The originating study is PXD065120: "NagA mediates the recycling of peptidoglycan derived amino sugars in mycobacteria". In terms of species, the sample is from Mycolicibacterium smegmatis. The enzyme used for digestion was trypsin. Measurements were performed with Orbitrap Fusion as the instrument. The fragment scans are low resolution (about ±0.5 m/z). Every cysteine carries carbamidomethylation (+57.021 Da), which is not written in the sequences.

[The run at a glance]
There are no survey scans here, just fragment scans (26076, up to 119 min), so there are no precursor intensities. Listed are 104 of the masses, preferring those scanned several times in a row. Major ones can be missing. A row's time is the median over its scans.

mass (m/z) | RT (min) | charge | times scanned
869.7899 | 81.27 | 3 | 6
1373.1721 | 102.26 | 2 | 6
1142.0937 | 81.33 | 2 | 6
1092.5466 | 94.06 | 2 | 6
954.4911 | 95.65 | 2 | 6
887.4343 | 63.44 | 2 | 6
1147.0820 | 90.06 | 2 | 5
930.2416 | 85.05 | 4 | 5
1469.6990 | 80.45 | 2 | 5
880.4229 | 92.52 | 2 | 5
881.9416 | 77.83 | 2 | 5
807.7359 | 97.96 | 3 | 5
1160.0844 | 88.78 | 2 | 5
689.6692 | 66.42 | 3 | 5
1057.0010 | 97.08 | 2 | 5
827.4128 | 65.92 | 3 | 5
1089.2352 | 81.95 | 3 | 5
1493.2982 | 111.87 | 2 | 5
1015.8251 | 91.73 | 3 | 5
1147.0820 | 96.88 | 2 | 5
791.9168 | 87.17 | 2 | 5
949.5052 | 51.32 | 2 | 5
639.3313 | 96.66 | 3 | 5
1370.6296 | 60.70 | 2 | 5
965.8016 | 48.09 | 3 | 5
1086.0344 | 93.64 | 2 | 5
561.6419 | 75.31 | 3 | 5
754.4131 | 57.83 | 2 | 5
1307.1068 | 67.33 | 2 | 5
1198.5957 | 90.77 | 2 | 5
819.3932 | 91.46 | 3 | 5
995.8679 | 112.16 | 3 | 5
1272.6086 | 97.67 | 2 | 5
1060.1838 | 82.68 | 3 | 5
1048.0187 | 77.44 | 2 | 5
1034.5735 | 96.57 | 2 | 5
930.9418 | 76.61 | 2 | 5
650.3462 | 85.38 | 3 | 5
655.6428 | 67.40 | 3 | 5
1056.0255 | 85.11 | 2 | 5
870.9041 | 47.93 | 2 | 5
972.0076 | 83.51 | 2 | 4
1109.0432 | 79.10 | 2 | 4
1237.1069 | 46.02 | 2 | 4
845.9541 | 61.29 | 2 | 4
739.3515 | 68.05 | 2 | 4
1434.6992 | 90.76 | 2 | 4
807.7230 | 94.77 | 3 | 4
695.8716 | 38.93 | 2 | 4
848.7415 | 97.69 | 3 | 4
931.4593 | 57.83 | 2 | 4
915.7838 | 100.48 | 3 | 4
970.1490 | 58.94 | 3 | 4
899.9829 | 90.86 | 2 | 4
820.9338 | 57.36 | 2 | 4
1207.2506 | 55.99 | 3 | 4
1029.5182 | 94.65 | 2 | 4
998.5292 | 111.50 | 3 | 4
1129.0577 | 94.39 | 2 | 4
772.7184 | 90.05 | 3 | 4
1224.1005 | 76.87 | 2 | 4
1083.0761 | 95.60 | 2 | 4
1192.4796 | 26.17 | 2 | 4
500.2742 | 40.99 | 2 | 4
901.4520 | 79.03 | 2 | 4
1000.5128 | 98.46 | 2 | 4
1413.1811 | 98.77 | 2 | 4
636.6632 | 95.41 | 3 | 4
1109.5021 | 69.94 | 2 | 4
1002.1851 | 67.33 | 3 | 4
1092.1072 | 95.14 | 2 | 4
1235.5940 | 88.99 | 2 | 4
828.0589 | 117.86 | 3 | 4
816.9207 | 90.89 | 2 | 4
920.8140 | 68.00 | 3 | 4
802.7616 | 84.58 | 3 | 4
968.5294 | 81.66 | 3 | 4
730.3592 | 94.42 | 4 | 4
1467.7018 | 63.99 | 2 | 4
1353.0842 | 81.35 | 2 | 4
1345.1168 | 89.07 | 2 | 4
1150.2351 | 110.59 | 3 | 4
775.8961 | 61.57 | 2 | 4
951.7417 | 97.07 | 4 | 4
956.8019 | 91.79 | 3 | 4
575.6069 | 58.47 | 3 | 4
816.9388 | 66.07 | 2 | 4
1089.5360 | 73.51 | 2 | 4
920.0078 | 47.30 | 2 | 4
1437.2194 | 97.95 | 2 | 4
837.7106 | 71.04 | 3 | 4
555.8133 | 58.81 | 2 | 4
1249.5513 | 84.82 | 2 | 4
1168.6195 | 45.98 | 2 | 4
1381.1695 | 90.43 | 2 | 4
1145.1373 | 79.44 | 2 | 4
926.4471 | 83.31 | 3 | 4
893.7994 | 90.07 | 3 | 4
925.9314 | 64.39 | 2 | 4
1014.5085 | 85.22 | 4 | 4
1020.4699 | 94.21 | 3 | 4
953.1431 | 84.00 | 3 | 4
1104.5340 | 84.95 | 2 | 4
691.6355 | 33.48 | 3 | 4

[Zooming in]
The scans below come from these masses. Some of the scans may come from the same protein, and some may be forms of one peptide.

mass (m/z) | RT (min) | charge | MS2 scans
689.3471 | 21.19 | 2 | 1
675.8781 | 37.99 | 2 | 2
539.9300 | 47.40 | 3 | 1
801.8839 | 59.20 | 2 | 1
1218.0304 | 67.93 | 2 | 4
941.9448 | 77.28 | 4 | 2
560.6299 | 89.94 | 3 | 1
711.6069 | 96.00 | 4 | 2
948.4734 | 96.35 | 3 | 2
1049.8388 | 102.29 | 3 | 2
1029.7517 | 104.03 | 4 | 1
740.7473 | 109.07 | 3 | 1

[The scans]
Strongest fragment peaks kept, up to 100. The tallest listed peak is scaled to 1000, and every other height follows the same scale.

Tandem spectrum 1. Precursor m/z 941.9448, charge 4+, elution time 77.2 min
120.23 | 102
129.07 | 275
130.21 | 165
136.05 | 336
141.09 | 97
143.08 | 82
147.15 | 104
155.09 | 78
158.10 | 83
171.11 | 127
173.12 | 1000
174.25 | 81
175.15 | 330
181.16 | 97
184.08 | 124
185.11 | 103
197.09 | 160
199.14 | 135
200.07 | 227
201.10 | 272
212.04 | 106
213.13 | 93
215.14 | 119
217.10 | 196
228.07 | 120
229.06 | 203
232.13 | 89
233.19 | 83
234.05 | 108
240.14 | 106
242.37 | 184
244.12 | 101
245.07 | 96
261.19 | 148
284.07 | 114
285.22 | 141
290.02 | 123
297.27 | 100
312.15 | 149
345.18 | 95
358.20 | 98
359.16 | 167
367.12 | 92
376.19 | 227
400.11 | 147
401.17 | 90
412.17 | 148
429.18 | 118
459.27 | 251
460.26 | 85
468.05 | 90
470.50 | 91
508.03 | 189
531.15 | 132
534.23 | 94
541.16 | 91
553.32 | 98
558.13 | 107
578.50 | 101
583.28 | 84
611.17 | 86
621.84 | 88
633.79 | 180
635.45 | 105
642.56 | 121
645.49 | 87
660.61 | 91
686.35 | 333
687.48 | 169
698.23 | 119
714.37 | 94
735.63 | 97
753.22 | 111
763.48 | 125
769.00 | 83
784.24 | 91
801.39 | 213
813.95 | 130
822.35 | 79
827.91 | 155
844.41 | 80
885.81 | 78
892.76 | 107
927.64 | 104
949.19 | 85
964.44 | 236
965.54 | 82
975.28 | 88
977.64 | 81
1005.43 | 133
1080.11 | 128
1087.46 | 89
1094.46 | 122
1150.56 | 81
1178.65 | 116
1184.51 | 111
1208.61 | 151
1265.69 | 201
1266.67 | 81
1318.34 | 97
Assignments:
* 175.15 = y1 +R
* 312.15 = y2 +H
* 459.27 = y3 +F
* 686.35 = y6 +GAV
* 801.39 = y7 +D
* 964.44 = y8 +Y
* 1208.61 = y10 +PF
* 1265.69 = y11 +G
* 201.10 = b2 +TV
* 429.18 = b4 +NN
* 1094.46 = y9-NH3
* 412.17 = b4-NH3
* 173.12 = a2
* 158.10 = y1-NH3 or b3²⁺
* 136.05 = immonium Y
* 460.26 = y3+i
* 687.48 = y6+i
* 965.54 = y8+i
* 1266.67 = y11+i
Peptide matches:
1. TVNNFVGLAQGTKDYSTENASGGTSGPFYDGAVFHR 0.90
From: Peptidyl-prolyl cis-trans isomerase (MSMEG_0024, A0QNF6)

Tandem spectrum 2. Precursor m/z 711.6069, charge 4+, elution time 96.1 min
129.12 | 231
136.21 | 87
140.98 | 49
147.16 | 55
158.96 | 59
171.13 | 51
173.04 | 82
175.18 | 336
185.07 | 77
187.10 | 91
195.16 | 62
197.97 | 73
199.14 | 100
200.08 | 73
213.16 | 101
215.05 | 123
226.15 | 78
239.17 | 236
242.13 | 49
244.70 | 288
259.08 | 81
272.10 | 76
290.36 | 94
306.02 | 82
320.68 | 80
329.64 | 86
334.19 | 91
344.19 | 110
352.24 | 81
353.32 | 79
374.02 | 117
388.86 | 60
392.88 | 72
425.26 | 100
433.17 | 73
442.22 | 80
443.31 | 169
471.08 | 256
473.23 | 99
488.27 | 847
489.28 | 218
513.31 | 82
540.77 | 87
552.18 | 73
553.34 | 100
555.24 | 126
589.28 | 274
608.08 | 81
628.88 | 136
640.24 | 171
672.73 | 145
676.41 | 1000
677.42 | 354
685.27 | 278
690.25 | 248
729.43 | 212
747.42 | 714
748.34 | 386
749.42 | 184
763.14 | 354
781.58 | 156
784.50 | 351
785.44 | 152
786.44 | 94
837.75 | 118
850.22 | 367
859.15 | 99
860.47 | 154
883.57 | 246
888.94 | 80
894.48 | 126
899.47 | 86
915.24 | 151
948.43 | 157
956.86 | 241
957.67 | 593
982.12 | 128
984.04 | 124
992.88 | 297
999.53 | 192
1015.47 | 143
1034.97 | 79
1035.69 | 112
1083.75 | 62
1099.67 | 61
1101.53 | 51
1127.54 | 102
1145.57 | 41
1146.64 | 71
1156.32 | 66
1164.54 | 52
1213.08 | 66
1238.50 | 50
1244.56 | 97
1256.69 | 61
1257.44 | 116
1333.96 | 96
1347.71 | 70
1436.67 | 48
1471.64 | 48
Assignments:
* 175.18 = y1 +R
* 488.27 = y4 +PTD
* 244.70 = y4²⁺
* 589.28 = y5 +T
* 676.41 = y6 +S
* 747.42 = y7 +A
* 860.47 = y8 +I
* 1145.57 = y11 +VDA
* 1244.56 = y12 +V
* 859.15 = y16²⁺
* 239.17 = b2 +HT
* 352.24 = b3 +I
* 685.27 = b6 +FGE
* 784.50 = b7 +V
* 392.88 = b7²⁺
* 883.57 = b8 +V
* 442.22 = b8²⁺
* 1127.54 = b10 +DE
* 1256.69 = b11 +E
* 628.88 = b11²⁺
* 1471.64 = b13 +SQ
* 850.22 = b15²⁺ +KV
* 899.47 = b16²⁺ +V
* 992.88 = b18²⁺ +DA
* 272.10 = y2-H2O
* 729.43 = y7-H2O
* 1099.67 = a10
* 334.19 = b3-H2O or b6-H2O²⁺
* 489.28 = y4+i
* 677.42 = y6+i
* 748.34 = y7+i
* 785.44 = b7+i
Peptide matches:
1. HTIFGEVVDEESQKVVDAIASTPTDR 0.99
From: Peptidyl-prolyl cis-trans isomerase (MSMEG_0024, A0QNF6)

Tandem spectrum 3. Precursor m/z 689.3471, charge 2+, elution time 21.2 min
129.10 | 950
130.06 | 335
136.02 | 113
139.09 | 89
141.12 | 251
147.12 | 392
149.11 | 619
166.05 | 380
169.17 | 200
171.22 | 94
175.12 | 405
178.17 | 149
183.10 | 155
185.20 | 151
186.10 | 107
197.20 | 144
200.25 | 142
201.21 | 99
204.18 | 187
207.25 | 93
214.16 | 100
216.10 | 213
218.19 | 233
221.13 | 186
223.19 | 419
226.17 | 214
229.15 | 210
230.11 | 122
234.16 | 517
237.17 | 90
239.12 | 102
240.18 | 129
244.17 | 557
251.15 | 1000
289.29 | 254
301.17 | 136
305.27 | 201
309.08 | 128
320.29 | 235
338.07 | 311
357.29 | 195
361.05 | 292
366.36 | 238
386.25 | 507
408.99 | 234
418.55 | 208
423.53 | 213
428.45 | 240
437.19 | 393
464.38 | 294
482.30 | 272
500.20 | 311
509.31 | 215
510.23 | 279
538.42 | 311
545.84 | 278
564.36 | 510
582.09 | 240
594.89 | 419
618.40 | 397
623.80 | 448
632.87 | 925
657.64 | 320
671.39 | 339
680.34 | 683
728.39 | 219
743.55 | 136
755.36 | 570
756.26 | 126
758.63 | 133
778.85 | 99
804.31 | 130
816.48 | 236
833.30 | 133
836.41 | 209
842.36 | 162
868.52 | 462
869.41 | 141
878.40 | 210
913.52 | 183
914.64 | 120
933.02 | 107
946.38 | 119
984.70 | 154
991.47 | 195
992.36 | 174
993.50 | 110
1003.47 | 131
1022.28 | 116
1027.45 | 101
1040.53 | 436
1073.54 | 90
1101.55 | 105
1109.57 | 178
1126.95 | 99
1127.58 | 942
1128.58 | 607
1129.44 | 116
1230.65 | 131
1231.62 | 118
Assignments:
* 175.12 = y1 +R
* 618.40 = y6
* 755.36 = y7 +H
* 868.52 = y8 +I
* 1040.53 = y10 +GD
* 1127.58 = y11 +S
* 564.36 = y11²⁺
* 632.87 = y12²⁺ +H
* 251.15 = b2 +LH
* 338.07 = b3 +S
* 510.23 = b5 +GD
* 1109.57 = y11-H2O
* 320.29 = b3-H2O
* 223.19 = a2
* 482.30 = a5
* 680.34 = precursor-H2O²⁺
* 756.26 = y7+i
* 869.41 = y8+i
* 1128.58 = y11+i
Peptide matches:
1. LHSGDIHGAEVSR 0.99
From: Beta-lactamase related protein (MSMEG_6194, A0R5H7)

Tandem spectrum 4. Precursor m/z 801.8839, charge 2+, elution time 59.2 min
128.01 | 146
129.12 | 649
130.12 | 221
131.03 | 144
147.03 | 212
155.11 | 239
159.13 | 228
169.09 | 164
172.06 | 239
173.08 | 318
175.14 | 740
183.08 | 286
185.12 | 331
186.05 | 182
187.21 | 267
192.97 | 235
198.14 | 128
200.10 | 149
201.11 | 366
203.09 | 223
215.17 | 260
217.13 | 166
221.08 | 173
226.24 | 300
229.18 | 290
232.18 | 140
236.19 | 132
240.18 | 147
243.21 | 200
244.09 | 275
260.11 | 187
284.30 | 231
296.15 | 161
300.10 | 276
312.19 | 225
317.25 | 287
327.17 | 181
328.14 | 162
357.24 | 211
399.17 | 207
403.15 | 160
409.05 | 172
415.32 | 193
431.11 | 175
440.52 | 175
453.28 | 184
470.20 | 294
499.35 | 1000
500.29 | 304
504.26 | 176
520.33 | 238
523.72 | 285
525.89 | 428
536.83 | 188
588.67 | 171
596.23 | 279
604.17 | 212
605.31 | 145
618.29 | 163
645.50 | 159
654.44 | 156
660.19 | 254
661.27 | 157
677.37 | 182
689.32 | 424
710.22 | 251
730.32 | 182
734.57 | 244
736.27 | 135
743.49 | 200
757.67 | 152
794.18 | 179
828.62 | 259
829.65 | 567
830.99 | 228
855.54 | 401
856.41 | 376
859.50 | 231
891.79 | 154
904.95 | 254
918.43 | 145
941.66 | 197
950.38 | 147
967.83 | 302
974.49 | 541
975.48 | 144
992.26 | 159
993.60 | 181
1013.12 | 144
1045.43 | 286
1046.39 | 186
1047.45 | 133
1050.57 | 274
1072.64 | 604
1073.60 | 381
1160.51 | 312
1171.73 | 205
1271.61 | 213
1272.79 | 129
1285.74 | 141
Assignments:
* 175.14 = y1 +R
* 317.25 = y3 +AA
* 618.29 = y6 +EGD
* 689.32 = y7 +A
* 974.49 = y10 +GDL
* 1045.43 = y11 +A
* 1160.51 = y12 +D
* 645.50 = y13²⁺ +E
* 201.11 = b2 +VT
* 183.08 = b2-H2O
* 296.15 = b3-H2O
* 173.08 = a2
* 975.48 = y10+i
* 1046.39 = y11+i
Peptide matches:
1. VTLEDAGDLAEGDAAR 0.99
From: Pirin-like protein (MSMEI_0208, I7G2N8)

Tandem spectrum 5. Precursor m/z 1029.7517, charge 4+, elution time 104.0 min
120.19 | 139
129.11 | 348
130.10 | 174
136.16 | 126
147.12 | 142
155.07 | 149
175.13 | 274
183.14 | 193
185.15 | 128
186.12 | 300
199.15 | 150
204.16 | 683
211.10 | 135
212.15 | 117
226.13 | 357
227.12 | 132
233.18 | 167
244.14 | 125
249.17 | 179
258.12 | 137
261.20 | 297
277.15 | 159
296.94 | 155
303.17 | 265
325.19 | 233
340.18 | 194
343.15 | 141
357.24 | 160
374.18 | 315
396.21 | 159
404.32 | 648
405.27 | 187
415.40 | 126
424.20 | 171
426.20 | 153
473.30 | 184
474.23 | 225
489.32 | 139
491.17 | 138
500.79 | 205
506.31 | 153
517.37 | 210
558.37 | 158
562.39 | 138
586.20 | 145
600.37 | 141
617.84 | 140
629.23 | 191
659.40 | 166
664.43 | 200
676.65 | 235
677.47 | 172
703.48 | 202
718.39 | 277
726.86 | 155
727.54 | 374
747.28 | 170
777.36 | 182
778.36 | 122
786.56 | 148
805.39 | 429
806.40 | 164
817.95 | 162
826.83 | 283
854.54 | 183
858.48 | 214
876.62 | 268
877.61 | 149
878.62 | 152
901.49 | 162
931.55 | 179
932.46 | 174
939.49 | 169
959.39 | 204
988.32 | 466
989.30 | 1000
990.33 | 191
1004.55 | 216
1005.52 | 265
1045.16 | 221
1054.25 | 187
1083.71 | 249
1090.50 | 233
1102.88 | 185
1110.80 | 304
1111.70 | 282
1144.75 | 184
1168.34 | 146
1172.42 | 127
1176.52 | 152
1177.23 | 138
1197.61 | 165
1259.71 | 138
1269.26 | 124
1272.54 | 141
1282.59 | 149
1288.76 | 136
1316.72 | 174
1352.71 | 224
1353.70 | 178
Assignments:
* 147.12 = y1 +K
* 204.16 = y2 +G
* 303.17 = y3 +V
* 404.32 = y4 +T
* 517.37 = y5 +I
* 664.43 = y6 +F
* 1083.71 = y10
* 1197.61 = y11 +N
* 277.15 = b2 +FE
* 805.39 = b6
* 1272.54 = b10
* 1110.80 = b18²⁺
* 129.11 = y1-H2O
* 186.12 = y2-H2O
* 374.18 = b3-H2O
* 249.17 = a2
* 777.36 = a6
* 136.16 = immonium Y
* 405.27 = y4+i
* 806.40 = b6+i
Peptide matches:
1. FEDEFHPELQFDKPYLLAMANAGPGTNGSQFFITVGK 0.90
From: Peptidyl-prolyl cis-trans isomerase (MSMEG_0024, A0QNF6)

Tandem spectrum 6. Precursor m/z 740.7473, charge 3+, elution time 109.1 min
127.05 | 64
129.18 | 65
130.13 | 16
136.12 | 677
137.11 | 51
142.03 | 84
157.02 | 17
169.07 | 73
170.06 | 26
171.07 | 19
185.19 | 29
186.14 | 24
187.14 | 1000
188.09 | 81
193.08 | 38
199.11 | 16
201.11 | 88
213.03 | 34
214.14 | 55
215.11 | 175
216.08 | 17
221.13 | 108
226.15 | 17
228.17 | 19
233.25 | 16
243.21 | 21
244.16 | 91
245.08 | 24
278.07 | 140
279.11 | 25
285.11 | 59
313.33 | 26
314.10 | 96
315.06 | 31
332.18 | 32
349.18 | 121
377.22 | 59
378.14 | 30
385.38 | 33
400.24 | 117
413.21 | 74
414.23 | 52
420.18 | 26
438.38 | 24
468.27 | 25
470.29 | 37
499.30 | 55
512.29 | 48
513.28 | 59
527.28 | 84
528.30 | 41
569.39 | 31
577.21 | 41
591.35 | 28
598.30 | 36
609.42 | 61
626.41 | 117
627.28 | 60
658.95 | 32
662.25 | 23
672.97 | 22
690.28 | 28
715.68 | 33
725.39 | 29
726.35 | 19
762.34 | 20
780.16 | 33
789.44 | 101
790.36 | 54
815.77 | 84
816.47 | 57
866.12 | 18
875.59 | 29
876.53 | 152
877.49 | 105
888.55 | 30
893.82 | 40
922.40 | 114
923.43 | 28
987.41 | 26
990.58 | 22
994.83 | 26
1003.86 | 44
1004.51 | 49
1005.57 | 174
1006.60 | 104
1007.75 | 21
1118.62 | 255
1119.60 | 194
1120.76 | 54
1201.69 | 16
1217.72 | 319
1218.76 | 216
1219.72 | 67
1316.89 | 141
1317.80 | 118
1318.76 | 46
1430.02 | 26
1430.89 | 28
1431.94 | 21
Assignments:
* 244.16 = y2 +PK
* 400.24 = y3 +R
* 201.11 = y3²⁺
* 513.28 = y4 +L
* 626.41 = y5 +L
* 789.44 = y6 +Y
* 876.53 = y7 +S
* 1005.57 = y8 +E
* 1118.62 = y9 +L
* 1217.72 = y10 +V
* 1316.89 = y11 +V
* 658.95 = y11²⁺
* 715.68 = y12²⁺ +L
* 780.16 = y13²⁺ +E
* 815.77 = y14²⁺ +A
* 922.40 = y17²⁺ +GGV
* 215.11 = b2 +DV
* 591.35 = b6
* 662.25 = b7 +A
* 672.97 = b13²⁺
* 226.15 = y2-H2O
* 187.14 = a2
* 136.12 = immonium Y
* 627.28 = y5+i
* 790.36 = y6+i
* 877.49 = y7+i
* 1006.60 = y8+i
* 1119.60 = y9+i
* 1218.76 = y10+i
* 1317.80 = y11+i
Peptide matches:
1. DVYGGVAELVVLESYLLRPK 0.99
From: Alpha/beta hydrolase fold protein (MSMEI_2029, I7FAC0)

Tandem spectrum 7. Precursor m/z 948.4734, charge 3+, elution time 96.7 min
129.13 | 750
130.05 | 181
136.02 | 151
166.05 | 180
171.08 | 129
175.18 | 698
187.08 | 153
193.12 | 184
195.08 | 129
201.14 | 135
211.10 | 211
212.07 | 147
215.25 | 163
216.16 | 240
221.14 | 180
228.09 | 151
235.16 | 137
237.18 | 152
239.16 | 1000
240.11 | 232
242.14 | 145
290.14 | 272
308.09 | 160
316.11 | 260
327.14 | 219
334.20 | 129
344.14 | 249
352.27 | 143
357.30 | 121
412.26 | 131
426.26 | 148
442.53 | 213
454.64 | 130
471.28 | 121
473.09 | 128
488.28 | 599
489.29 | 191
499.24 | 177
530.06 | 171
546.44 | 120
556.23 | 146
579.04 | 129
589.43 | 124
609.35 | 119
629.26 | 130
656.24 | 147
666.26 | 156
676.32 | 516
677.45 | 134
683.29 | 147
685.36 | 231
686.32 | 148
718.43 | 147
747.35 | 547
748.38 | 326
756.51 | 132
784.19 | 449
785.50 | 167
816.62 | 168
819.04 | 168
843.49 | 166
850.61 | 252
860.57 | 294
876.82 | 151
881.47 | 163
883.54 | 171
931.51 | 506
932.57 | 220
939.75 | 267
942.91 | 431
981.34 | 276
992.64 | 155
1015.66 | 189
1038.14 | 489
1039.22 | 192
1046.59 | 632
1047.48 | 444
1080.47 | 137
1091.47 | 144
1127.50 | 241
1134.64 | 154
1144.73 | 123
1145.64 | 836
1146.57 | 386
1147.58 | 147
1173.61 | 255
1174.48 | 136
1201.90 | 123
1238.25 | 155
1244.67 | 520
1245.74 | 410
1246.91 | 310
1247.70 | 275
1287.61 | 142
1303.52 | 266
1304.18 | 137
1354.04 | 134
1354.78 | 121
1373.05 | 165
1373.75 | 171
Same neutral mass as scan 2, at another charge. Recurring here: scan 2's y1, y4, y5, y6, y7, y8, y11 and y12.
Assignments:
* 175.18 = y1 +R
* 290.14 = y2 +D
* 488.28 = y4 +PT
* 589.43 = y5 +T
* 676.32 = y6 +S
* 747.35 = y7 +A
* 860.57 = y8 +I
* 931.51 = y9 +A
* 1046.59 = y10 +D
* 1145.64 = y11 +V
* 1244.67 = y12 +V
* 981.34 = y18²⁺
* 1144.73 = y21²⁺ +EVV
* 1303.52 = y24²⁺ +IFG
* 1354.04 = y25²⁺ +T
* 239.16 = b2 +HT
* 352.27 = b3 +I
* 499.24 = b4 +F
* 556.23 = b5 +G
* 685.36 = b6 +E
* 883.54 = b8 +VV
* 992.64 = b18²⁺
* 843.49 = y8-NH3
* 221.14 = b2-H2O
* 334.20 = b3-H2O
* 211.10 = a2
* 471.28 = y4-NH3 or a4
* 489.29 = y4+i
* 677.45 = y6+i
* 748.38 = y7+i
* 932.57 = y9+i
* 1047.48 = y10+i
* 1146.57 = y11+i
* 1245.74 = y12+i
Peptide matches:
1. HTIFGEVVDEESQKVVDAIASTPTDR 0.99
From: Peptidyl-prolyl cis-trans isomerase (MSMEG_0024, A0QNF6)

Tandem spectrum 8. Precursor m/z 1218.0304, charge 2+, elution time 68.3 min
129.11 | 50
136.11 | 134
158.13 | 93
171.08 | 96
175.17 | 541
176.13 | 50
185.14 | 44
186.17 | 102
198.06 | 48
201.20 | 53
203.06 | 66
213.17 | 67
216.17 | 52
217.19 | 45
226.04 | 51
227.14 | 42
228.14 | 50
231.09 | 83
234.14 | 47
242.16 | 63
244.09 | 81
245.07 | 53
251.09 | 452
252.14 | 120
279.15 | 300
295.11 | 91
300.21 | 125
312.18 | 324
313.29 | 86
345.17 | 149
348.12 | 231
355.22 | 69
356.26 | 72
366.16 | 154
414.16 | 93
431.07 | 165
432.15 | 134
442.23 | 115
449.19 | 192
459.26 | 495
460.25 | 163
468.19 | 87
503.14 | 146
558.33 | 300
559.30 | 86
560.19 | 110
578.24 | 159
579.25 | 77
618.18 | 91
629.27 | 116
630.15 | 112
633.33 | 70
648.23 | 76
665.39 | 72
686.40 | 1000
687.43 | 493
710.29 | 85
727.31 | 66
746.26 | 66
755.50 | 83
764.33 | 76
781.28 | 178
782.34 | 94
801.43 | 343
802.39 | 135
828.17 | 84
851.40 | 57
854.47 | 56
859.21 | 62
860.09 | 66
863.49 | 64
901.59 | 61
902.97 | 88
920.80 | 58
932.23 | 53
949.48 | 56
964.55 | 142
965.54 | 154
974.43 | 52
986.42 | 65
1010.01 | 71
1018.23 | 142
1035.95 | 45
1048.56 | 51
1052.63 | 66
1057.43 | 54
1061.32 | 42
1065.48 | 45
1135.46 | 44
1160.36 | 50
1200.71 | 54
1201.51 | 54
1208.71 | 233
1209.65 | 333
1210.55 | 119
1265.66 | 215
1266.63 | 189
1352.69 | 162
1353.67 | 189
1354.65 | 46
Against scan 1, the neutral mass is about 1329.70 Da lighter. Recurring here: scan 1's y1, y2, y3, y6, y7, y8, y10 and y11.
Assignments:
* 175.17 = y1 +R
* 312.18 = y2 +H
* 459.26 = y3 +F
* 558.33 = y4 +V
* 629.27 = y5 +A
* 686.40 = y6 +G
* 801.43 = y7 +D
* 964.55 = y8 +Y
* 1208.71 = y10 +PF
* 1265.66 = y11 +G
* 633.33 = y11²⁺
* 1352.69 = y12 +S
* 828.17 = y16²⁺
* 863.49 = y17²⁺ +A
* 279.15 = b2 +DY
* 366.16 = b3 +S
* 710.29 = b6 +TEN
* 781.28 = b7 +A
* 158.13 = y1-NH3
* 295.11 = y2-NH3
* 442.23 = y3-NH3
* 348.12 = b3-H2O
* 449.19 = b4-H2O
* 578.24 = b5-H2O
* 764.33 = b7-NH3
* 851.40 = b8-NH3
* 1065.48 = b11-H2O
* 251.09 = a2
* 136.11 = immonium Y
* 460.25 = y3+i
* 559.30 = y4+i
* 687.43 = y6+i
* 782.34 = b7+i
* 802.39 = y7+i
* 1266.63 = y11+i
Peptide matches:
1. DYSTENASGGTSGPFYDGAVFHR 0.99
From: Peptidyl-prolyl cis-trans isomerase (MSMEG_0024, A0QNF6)

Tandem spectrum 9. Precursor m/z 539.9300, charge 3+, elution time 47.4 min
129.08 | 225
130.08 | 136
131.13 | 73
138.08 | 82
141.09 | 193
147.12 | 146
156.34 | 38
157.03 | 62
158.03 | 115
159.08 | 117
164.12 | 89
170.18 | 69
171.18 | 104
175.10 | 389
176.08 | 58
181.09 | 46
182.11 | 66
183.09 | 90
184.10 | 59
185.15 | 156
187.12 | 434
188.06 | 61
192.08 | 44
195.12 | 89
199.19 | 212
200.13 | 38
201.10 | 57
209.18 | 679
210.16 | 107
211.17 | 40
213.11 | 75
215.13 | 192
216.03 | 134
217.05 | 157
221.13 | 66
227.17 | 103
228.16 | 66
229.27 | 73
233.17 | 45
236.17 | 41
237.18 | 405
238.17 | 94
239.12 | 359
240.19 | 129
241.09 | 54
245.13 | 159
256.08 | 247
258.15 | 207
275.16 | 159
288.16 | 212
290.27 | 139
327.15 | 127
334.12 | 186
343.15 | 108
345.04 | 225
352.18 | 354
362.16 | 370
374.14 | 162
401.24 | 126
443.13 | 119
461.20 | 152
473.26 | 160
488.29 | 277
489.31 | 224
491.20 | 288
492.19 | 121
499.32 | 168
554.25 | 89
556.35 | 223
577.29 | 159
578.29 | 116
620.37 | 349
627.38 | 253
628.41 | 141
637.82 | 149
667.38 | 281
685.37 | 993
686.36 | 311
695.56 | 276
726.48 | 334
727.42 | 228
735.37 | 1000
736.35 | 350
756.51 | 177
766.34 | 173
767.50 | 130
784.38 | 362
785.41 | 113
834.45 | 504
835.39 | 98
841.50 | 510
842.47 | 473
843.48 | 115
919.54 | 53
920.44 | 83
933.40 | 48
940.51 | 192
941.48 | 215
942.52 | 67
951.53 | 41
Relative to scan 7, the neutral mass is about 1225.63 Da lighter. The peaks in common include scan 7's b2, b3, b4, b5 and b6.
Assignments:
* 147.12 = y1 +K
* 275.16 = y2 +Q
* 362.16 = y3 +S
* 491.20 = y4 +E
* 620.37 = y5 +E
* 735.37 = y6 +D
* 834.45 = y7 +V
* 933.40 = y8 +V
* 239.12 = b2 +HT
* 352.18 = b3 +I
* 499.32 = b4 +F
* 556.35 = b5 +G
* 685.37 = b6 +E
* 343.15 = b6²⁺
* 784.38 = b7 +V
* 129.08 = y1-H2O
* 258.15 = y2-NH3
* 473.26 = y4-H2O
* 221.13 = b2-H2O
* 492.19 = y4+i
* 686.36 = b6+i
* 785.41 = b7+i
* 835.39 = y7+i
Peptide matches:
1. HTIFGEVVDEESQK 0.99
From: Peptidyl-prolyl cis-trans isomerase (MSMEG_0024, A0QNF6)

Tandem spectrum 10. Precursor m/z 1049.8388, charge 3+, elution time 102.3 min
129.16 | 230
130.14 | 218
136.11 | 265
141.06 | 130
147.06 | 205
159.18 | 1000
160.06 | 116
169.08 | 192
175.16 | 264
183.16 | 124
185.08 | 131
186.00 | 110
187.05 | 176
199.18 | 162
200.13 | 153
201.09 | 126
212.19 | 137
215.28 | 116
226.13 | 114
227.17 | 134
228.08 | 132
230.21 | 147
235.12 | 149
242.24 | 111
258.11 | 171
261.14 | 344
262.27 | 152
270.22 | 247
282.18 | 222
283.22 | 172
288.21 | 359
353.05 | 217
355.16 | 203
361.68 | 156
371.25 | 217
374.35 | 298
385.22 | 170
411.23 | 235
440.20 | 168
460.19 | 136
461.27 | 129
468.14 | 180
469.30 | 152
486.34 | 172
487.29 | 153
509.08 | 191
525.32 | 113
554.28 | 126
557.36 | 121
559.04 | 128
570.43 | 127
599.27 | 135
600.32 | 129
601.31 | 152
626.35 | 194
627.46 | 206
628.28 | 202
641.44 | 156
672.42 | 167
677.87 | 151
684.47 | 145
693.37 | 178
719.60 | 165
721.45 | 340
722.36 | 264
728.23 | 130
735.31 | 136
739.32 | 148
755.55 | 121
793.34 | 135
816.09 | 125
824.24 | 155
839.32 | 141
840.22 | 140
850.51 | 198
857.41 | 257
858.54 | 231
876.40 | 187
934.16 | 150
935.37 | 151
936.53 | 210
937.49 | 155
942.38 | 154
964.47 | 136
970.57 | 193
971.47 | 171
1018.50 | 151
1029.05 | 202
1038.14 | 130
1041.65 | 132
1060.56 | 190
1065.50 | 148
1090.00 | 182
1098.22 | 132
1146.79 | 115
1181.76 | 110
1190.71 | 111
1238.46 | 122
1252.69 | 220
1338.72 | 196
Assignments:
* 147.06 = y1 +K
* 261.14 = y3 +GG
* 374.35 = y4 +I
* 721.45 = y7 +PHL
* 936.53 = y10 +SGA
* 1065.50 = y11 +E
* 1338.72 = y14 +SAD
* 270.22 = b3 +PGD
* 371.25 = b4 +T
* 857.41 = b9
* 719.60 = b15²⁺
* 129.16 = y1-H2O
* 159.18 = immonium W
* 937.49 = y10+i
Peptide matches:
1. PGDTDAATQLPAIEGWWSADESGAPHLIGGK 0.99
From: Benzoylsuccinyl-CoA thiolase (MSMEI_3753, I7GAN1)

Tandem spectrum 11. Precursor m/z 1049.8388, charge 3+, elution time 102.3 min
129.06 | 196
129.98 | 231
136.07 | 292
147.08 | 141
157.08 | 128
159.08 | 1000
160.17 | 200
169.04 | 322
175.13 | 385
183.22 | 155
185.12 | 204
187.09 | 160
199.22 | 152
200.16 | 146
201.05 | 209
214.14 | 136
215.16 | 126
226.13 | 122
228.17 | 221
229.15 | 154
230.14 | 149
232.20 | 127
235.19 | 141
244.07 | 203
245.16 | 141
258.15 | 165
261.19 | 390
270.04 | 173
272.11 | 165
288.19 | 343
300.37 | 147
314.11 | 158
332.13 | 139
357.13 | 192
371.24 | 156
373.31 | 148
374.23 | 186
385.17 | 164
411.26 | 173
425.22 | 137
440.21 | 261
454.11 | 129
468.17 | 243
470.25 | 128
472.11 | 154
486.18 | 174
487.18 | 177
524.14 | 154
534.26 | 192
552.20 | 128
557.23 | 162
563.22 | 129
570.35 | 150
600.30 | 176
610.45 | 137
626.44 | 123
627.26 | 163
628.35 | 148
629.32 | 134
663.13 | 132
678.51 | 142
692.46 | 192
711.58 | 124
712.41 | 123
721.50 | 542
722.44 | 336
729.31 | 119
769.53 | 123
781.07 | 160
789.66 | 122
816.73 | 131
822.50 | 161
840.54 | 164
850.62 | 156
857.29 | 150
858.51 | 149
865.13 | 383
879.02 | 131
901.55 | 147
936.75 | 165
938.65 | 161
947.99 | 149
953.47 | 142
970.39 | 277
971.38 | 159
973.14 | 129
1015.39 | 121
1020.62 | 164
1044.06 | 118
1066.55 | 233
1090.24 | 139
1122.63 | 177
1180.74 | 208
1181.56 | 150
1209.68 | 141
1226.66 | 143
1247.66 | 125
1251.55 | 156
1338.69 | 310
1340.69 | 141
Same precursor as scan 10 and at about the same time. Shared peaks include that scan's b3, b4, y1, y3, y4, y7 and y14.
Assignments:
* 147.08 = y1 +K
* 261.19 = y3 +GG
* 374.23 = y4 +I
* 721.50 = y7 +PHL
* 1180.74 = y12
* 1338.69 = y14 +SA
* 270.04 = b3 +PGD
* 371.24 = b4 +T
* 486.18 = b5 +D
* 557.23 = b6 +A
* 729.31 = b8 +AT
* 970.39 = b10 +QL
* 187.09 = y2-NH3
* 468.17 = b5-H2O
* 953.47 = b10-NH3
* 600.30 = a7
* 1044.06 = precursor-H2O³⁺
* 159.08 = immonium W
* 971.38 = b10+i
* 1181.56 = y12+i
Peptide matches:
1. PGDTDAATQLPAIEGWWSADESGAPHLIGGK 0.99
From: Benzoylsuccinyl-CoA thiolase (MSMEI_3753, I7GAN1)

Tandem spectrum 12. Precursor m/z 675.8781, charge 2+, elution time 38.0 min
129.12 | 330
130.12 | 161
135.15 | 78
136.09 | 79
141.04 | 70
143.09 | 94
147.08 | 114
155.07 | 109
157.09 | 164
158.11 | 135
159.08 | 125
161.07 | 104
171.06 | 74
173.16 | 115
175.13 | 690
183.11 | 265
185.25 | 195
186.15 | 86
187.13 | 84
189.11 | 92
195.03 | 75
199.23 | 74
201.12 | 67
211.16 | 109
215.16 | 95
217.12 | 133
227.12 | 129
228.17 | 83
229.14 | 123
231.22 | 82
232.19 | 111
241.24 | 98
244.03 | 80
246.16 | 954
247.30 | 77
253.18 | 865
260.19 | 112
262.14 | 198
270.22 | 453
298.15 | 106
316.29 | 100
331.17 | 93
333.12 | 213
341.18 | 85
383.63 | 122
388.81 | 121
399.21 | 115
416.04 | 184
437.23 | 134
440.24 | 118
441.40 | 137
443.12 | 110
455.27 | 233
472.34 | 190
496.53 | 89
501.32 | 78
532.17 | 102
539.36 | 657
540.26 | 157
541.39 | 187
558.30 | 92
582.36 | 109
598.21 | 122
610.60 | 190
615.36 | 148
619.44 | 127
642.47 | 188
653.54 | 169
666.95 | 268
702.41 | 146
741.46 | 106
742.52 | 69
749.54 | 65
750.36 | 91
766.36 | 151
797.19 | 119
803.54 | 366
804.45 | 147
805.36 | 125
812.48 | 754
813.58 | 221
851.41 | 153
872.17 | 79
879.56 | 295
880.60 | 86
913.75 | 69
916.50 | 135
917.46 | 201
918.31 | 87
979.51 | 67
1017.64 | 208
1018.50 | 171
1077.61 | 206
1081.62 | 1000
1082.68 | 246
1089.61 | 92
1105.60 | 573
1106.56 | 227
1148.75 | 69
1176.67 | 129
Assignments:
* 175.13 = y1 +R
* 246.16 = y2 +A
* 472.34 = y4 +PE
* 642.47 = y6 +GL
* 741.46 = y7 +V
* 812.48 = y8 +A
* 1081.62 = y11 +PGD
* 541.39 = y11²⁺
* 619.44 = y12²⁺ +R
* 270.22 = b2 +LR
* 539.36 = b5 +PGD
* 766.36 = b8 +AVG
* 879.56 = b9 +L
* 1105.60 = b11 +PE
* 1176.67 = b12 +A
* 229.14 = y2-NH3
* 253.18 = b2-NH3
* 749.54 = b8-NH3
* 1148.75 = a12
* 455.27 = y4-NH3 or y9-H2O²⁺
* 666.95 = precursor-H2O²⁺
* 540.26 = b5+i
* 813.58 = y8+i
* 880.60 = b9+i
* 1082.68 = y11+i
* 1106.56 = b11+i
Peptide matches:
1. LRPGDAVGLPEAR 0.99
From: Pirin-like protein (MSMEI_0208, I7G2N8)

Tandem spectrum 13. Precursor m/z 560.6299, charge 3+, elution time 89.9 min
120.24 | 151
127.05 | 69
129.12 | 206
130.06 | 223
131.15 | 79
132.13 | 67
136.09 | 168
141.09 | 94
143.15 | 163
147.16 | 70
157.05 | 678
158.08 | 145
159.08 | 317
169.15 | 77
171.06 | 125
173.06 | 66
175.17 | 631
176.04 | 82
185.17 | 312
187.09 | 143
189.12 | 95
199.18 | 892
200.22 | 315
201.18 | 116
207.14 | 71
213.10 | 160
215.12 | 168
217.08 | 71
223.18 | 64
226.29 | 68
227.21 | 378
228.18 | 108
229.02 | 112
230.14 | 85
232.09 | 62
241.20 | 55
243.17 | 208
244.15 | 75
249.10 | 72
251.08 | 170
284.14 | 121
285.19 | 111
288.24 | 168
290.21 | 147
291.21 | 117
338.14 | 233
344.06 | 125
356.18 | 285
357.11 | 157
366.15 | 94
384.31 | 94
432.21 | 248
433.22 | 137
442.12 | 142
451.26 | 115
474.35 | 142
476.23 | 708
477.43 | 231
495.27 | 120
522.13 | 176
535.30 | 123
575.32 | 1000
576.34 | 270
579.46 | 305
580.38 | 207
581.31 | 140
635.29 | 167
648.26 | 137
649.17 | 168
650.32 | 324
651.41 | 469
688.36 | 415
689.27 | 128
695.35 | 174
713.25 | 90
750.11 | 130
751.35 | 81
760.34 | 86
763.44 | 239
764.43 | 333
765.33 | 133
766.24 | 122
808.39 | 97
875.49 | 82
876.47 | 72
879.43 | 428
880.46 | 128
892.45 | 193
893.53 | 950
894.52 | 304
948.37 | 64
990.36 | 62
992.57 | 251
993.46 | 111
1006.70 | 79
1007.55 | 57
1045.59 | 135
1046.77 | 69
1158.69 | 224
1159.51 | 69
Assignments:
* 175.17 = y1 +R
* 290.21 = y2 +D
* 476.23 = y3 +W
* 575.32 = y4 +V
* 288.24 = y4²⁺
* 688.36 = y5 +L
* 1045.59 = y8 +DEL
* 1158.69 = y9 +L
* 185.17 = b2 +AI
* 635.29 = b6
* 879.43 = b8 +DE
* 992.57 = b9 +L
* 157.05 = y1-H2O or a2
* 159.08 = immonium W
* 576.34 = y4+i
* 689.27 = y5+i
* 880.46 = b8+i
* 993.46 = b9+i
* 1046.77 = y8+i
* 1159.51 = y9+i
Peptide matches:
1. AIAEHLDELLVWDR 0.99
From: Adenylate cyclase, putative (MSMEG_4302, A0R091)

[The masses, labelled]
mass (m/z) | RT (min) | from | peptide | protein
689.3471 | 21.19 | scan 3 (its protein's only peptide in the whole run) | LHSGDIHGAEVSR | Beta-lactamase related protein (A0R5H7) (rests on one peptide)
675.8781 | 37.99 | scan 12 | LRPGDAVGLPEAR | Pirin-like protein (I7G2N8)
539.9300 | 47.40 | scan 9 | HTIFGEVVDEESQK | Peptidyl-prolyl cis-trans isomerase (A0QNF6)
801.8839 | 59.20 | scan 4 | VTLEDAGDLAEGDAAR | Pirin-like protein (I7G2N8)
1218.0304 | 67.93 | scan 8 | DYSTENASGGTSGPFYDGAVFHR | Peptidyl-prolyl cis-trans isomerase (A0QNF6)
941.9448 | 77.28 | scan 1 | TVNNFVGLAQGTKDYSTENASGGTSGPFYDGAVFHR | Peptidyl-prolyl cis-trans isomerase (A0QNF6)
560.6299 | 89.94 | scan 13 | AIAEHLDELLVWDR | Adenylate cyclase, putative (A0R091)
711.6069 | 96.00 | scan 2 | HTIFGEVVDEESQKVVDAIASTPTDR | Peptidyl-prolyl cis-trans isomerase (A0QNF6)
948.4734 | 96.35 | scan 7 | HTIFGEVVDEESQKVVDAIASTPTDR | Peptidyl-prolyl cis-trans isomerase (A0QNF6)
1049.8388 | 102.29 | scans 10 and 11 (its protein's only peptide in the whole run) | PGDTDAATQLPAIEGWWSADESGAPHLIGGK | Benzoylsuccinyl-CoA thiolase (I7GAN1) (rests on one peptide)
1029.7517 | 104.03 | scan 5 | FEDEFHPELQFDKPYLLAMANAGPGTNGSQFFITVGK | Peptidyl-prolyl cis-trans isomerase (A0QNF6)
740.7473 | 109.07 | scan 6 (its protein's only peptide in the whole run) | DVYGGVAELVVLESYLLRPK | Alpha/beta hydrolase fold protein (I7FAC0) (rests on one peptide)

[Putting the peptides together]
- Scans 1, 2, 5, 7, 8 and 9: 5 peptides of Peptidyl-prolyl cis-trans isomerase (MSMEG_0024, A0QNF6). These scans cover residues 31-66, 90-126 and 134-159 of its 175 residues.
- Scans 4 and 12: 2 peptides of Pirin-like protein (MSMEI_0208, I7G2N8). These scans cover residues 170-182 and 193-208 of its 238 residues.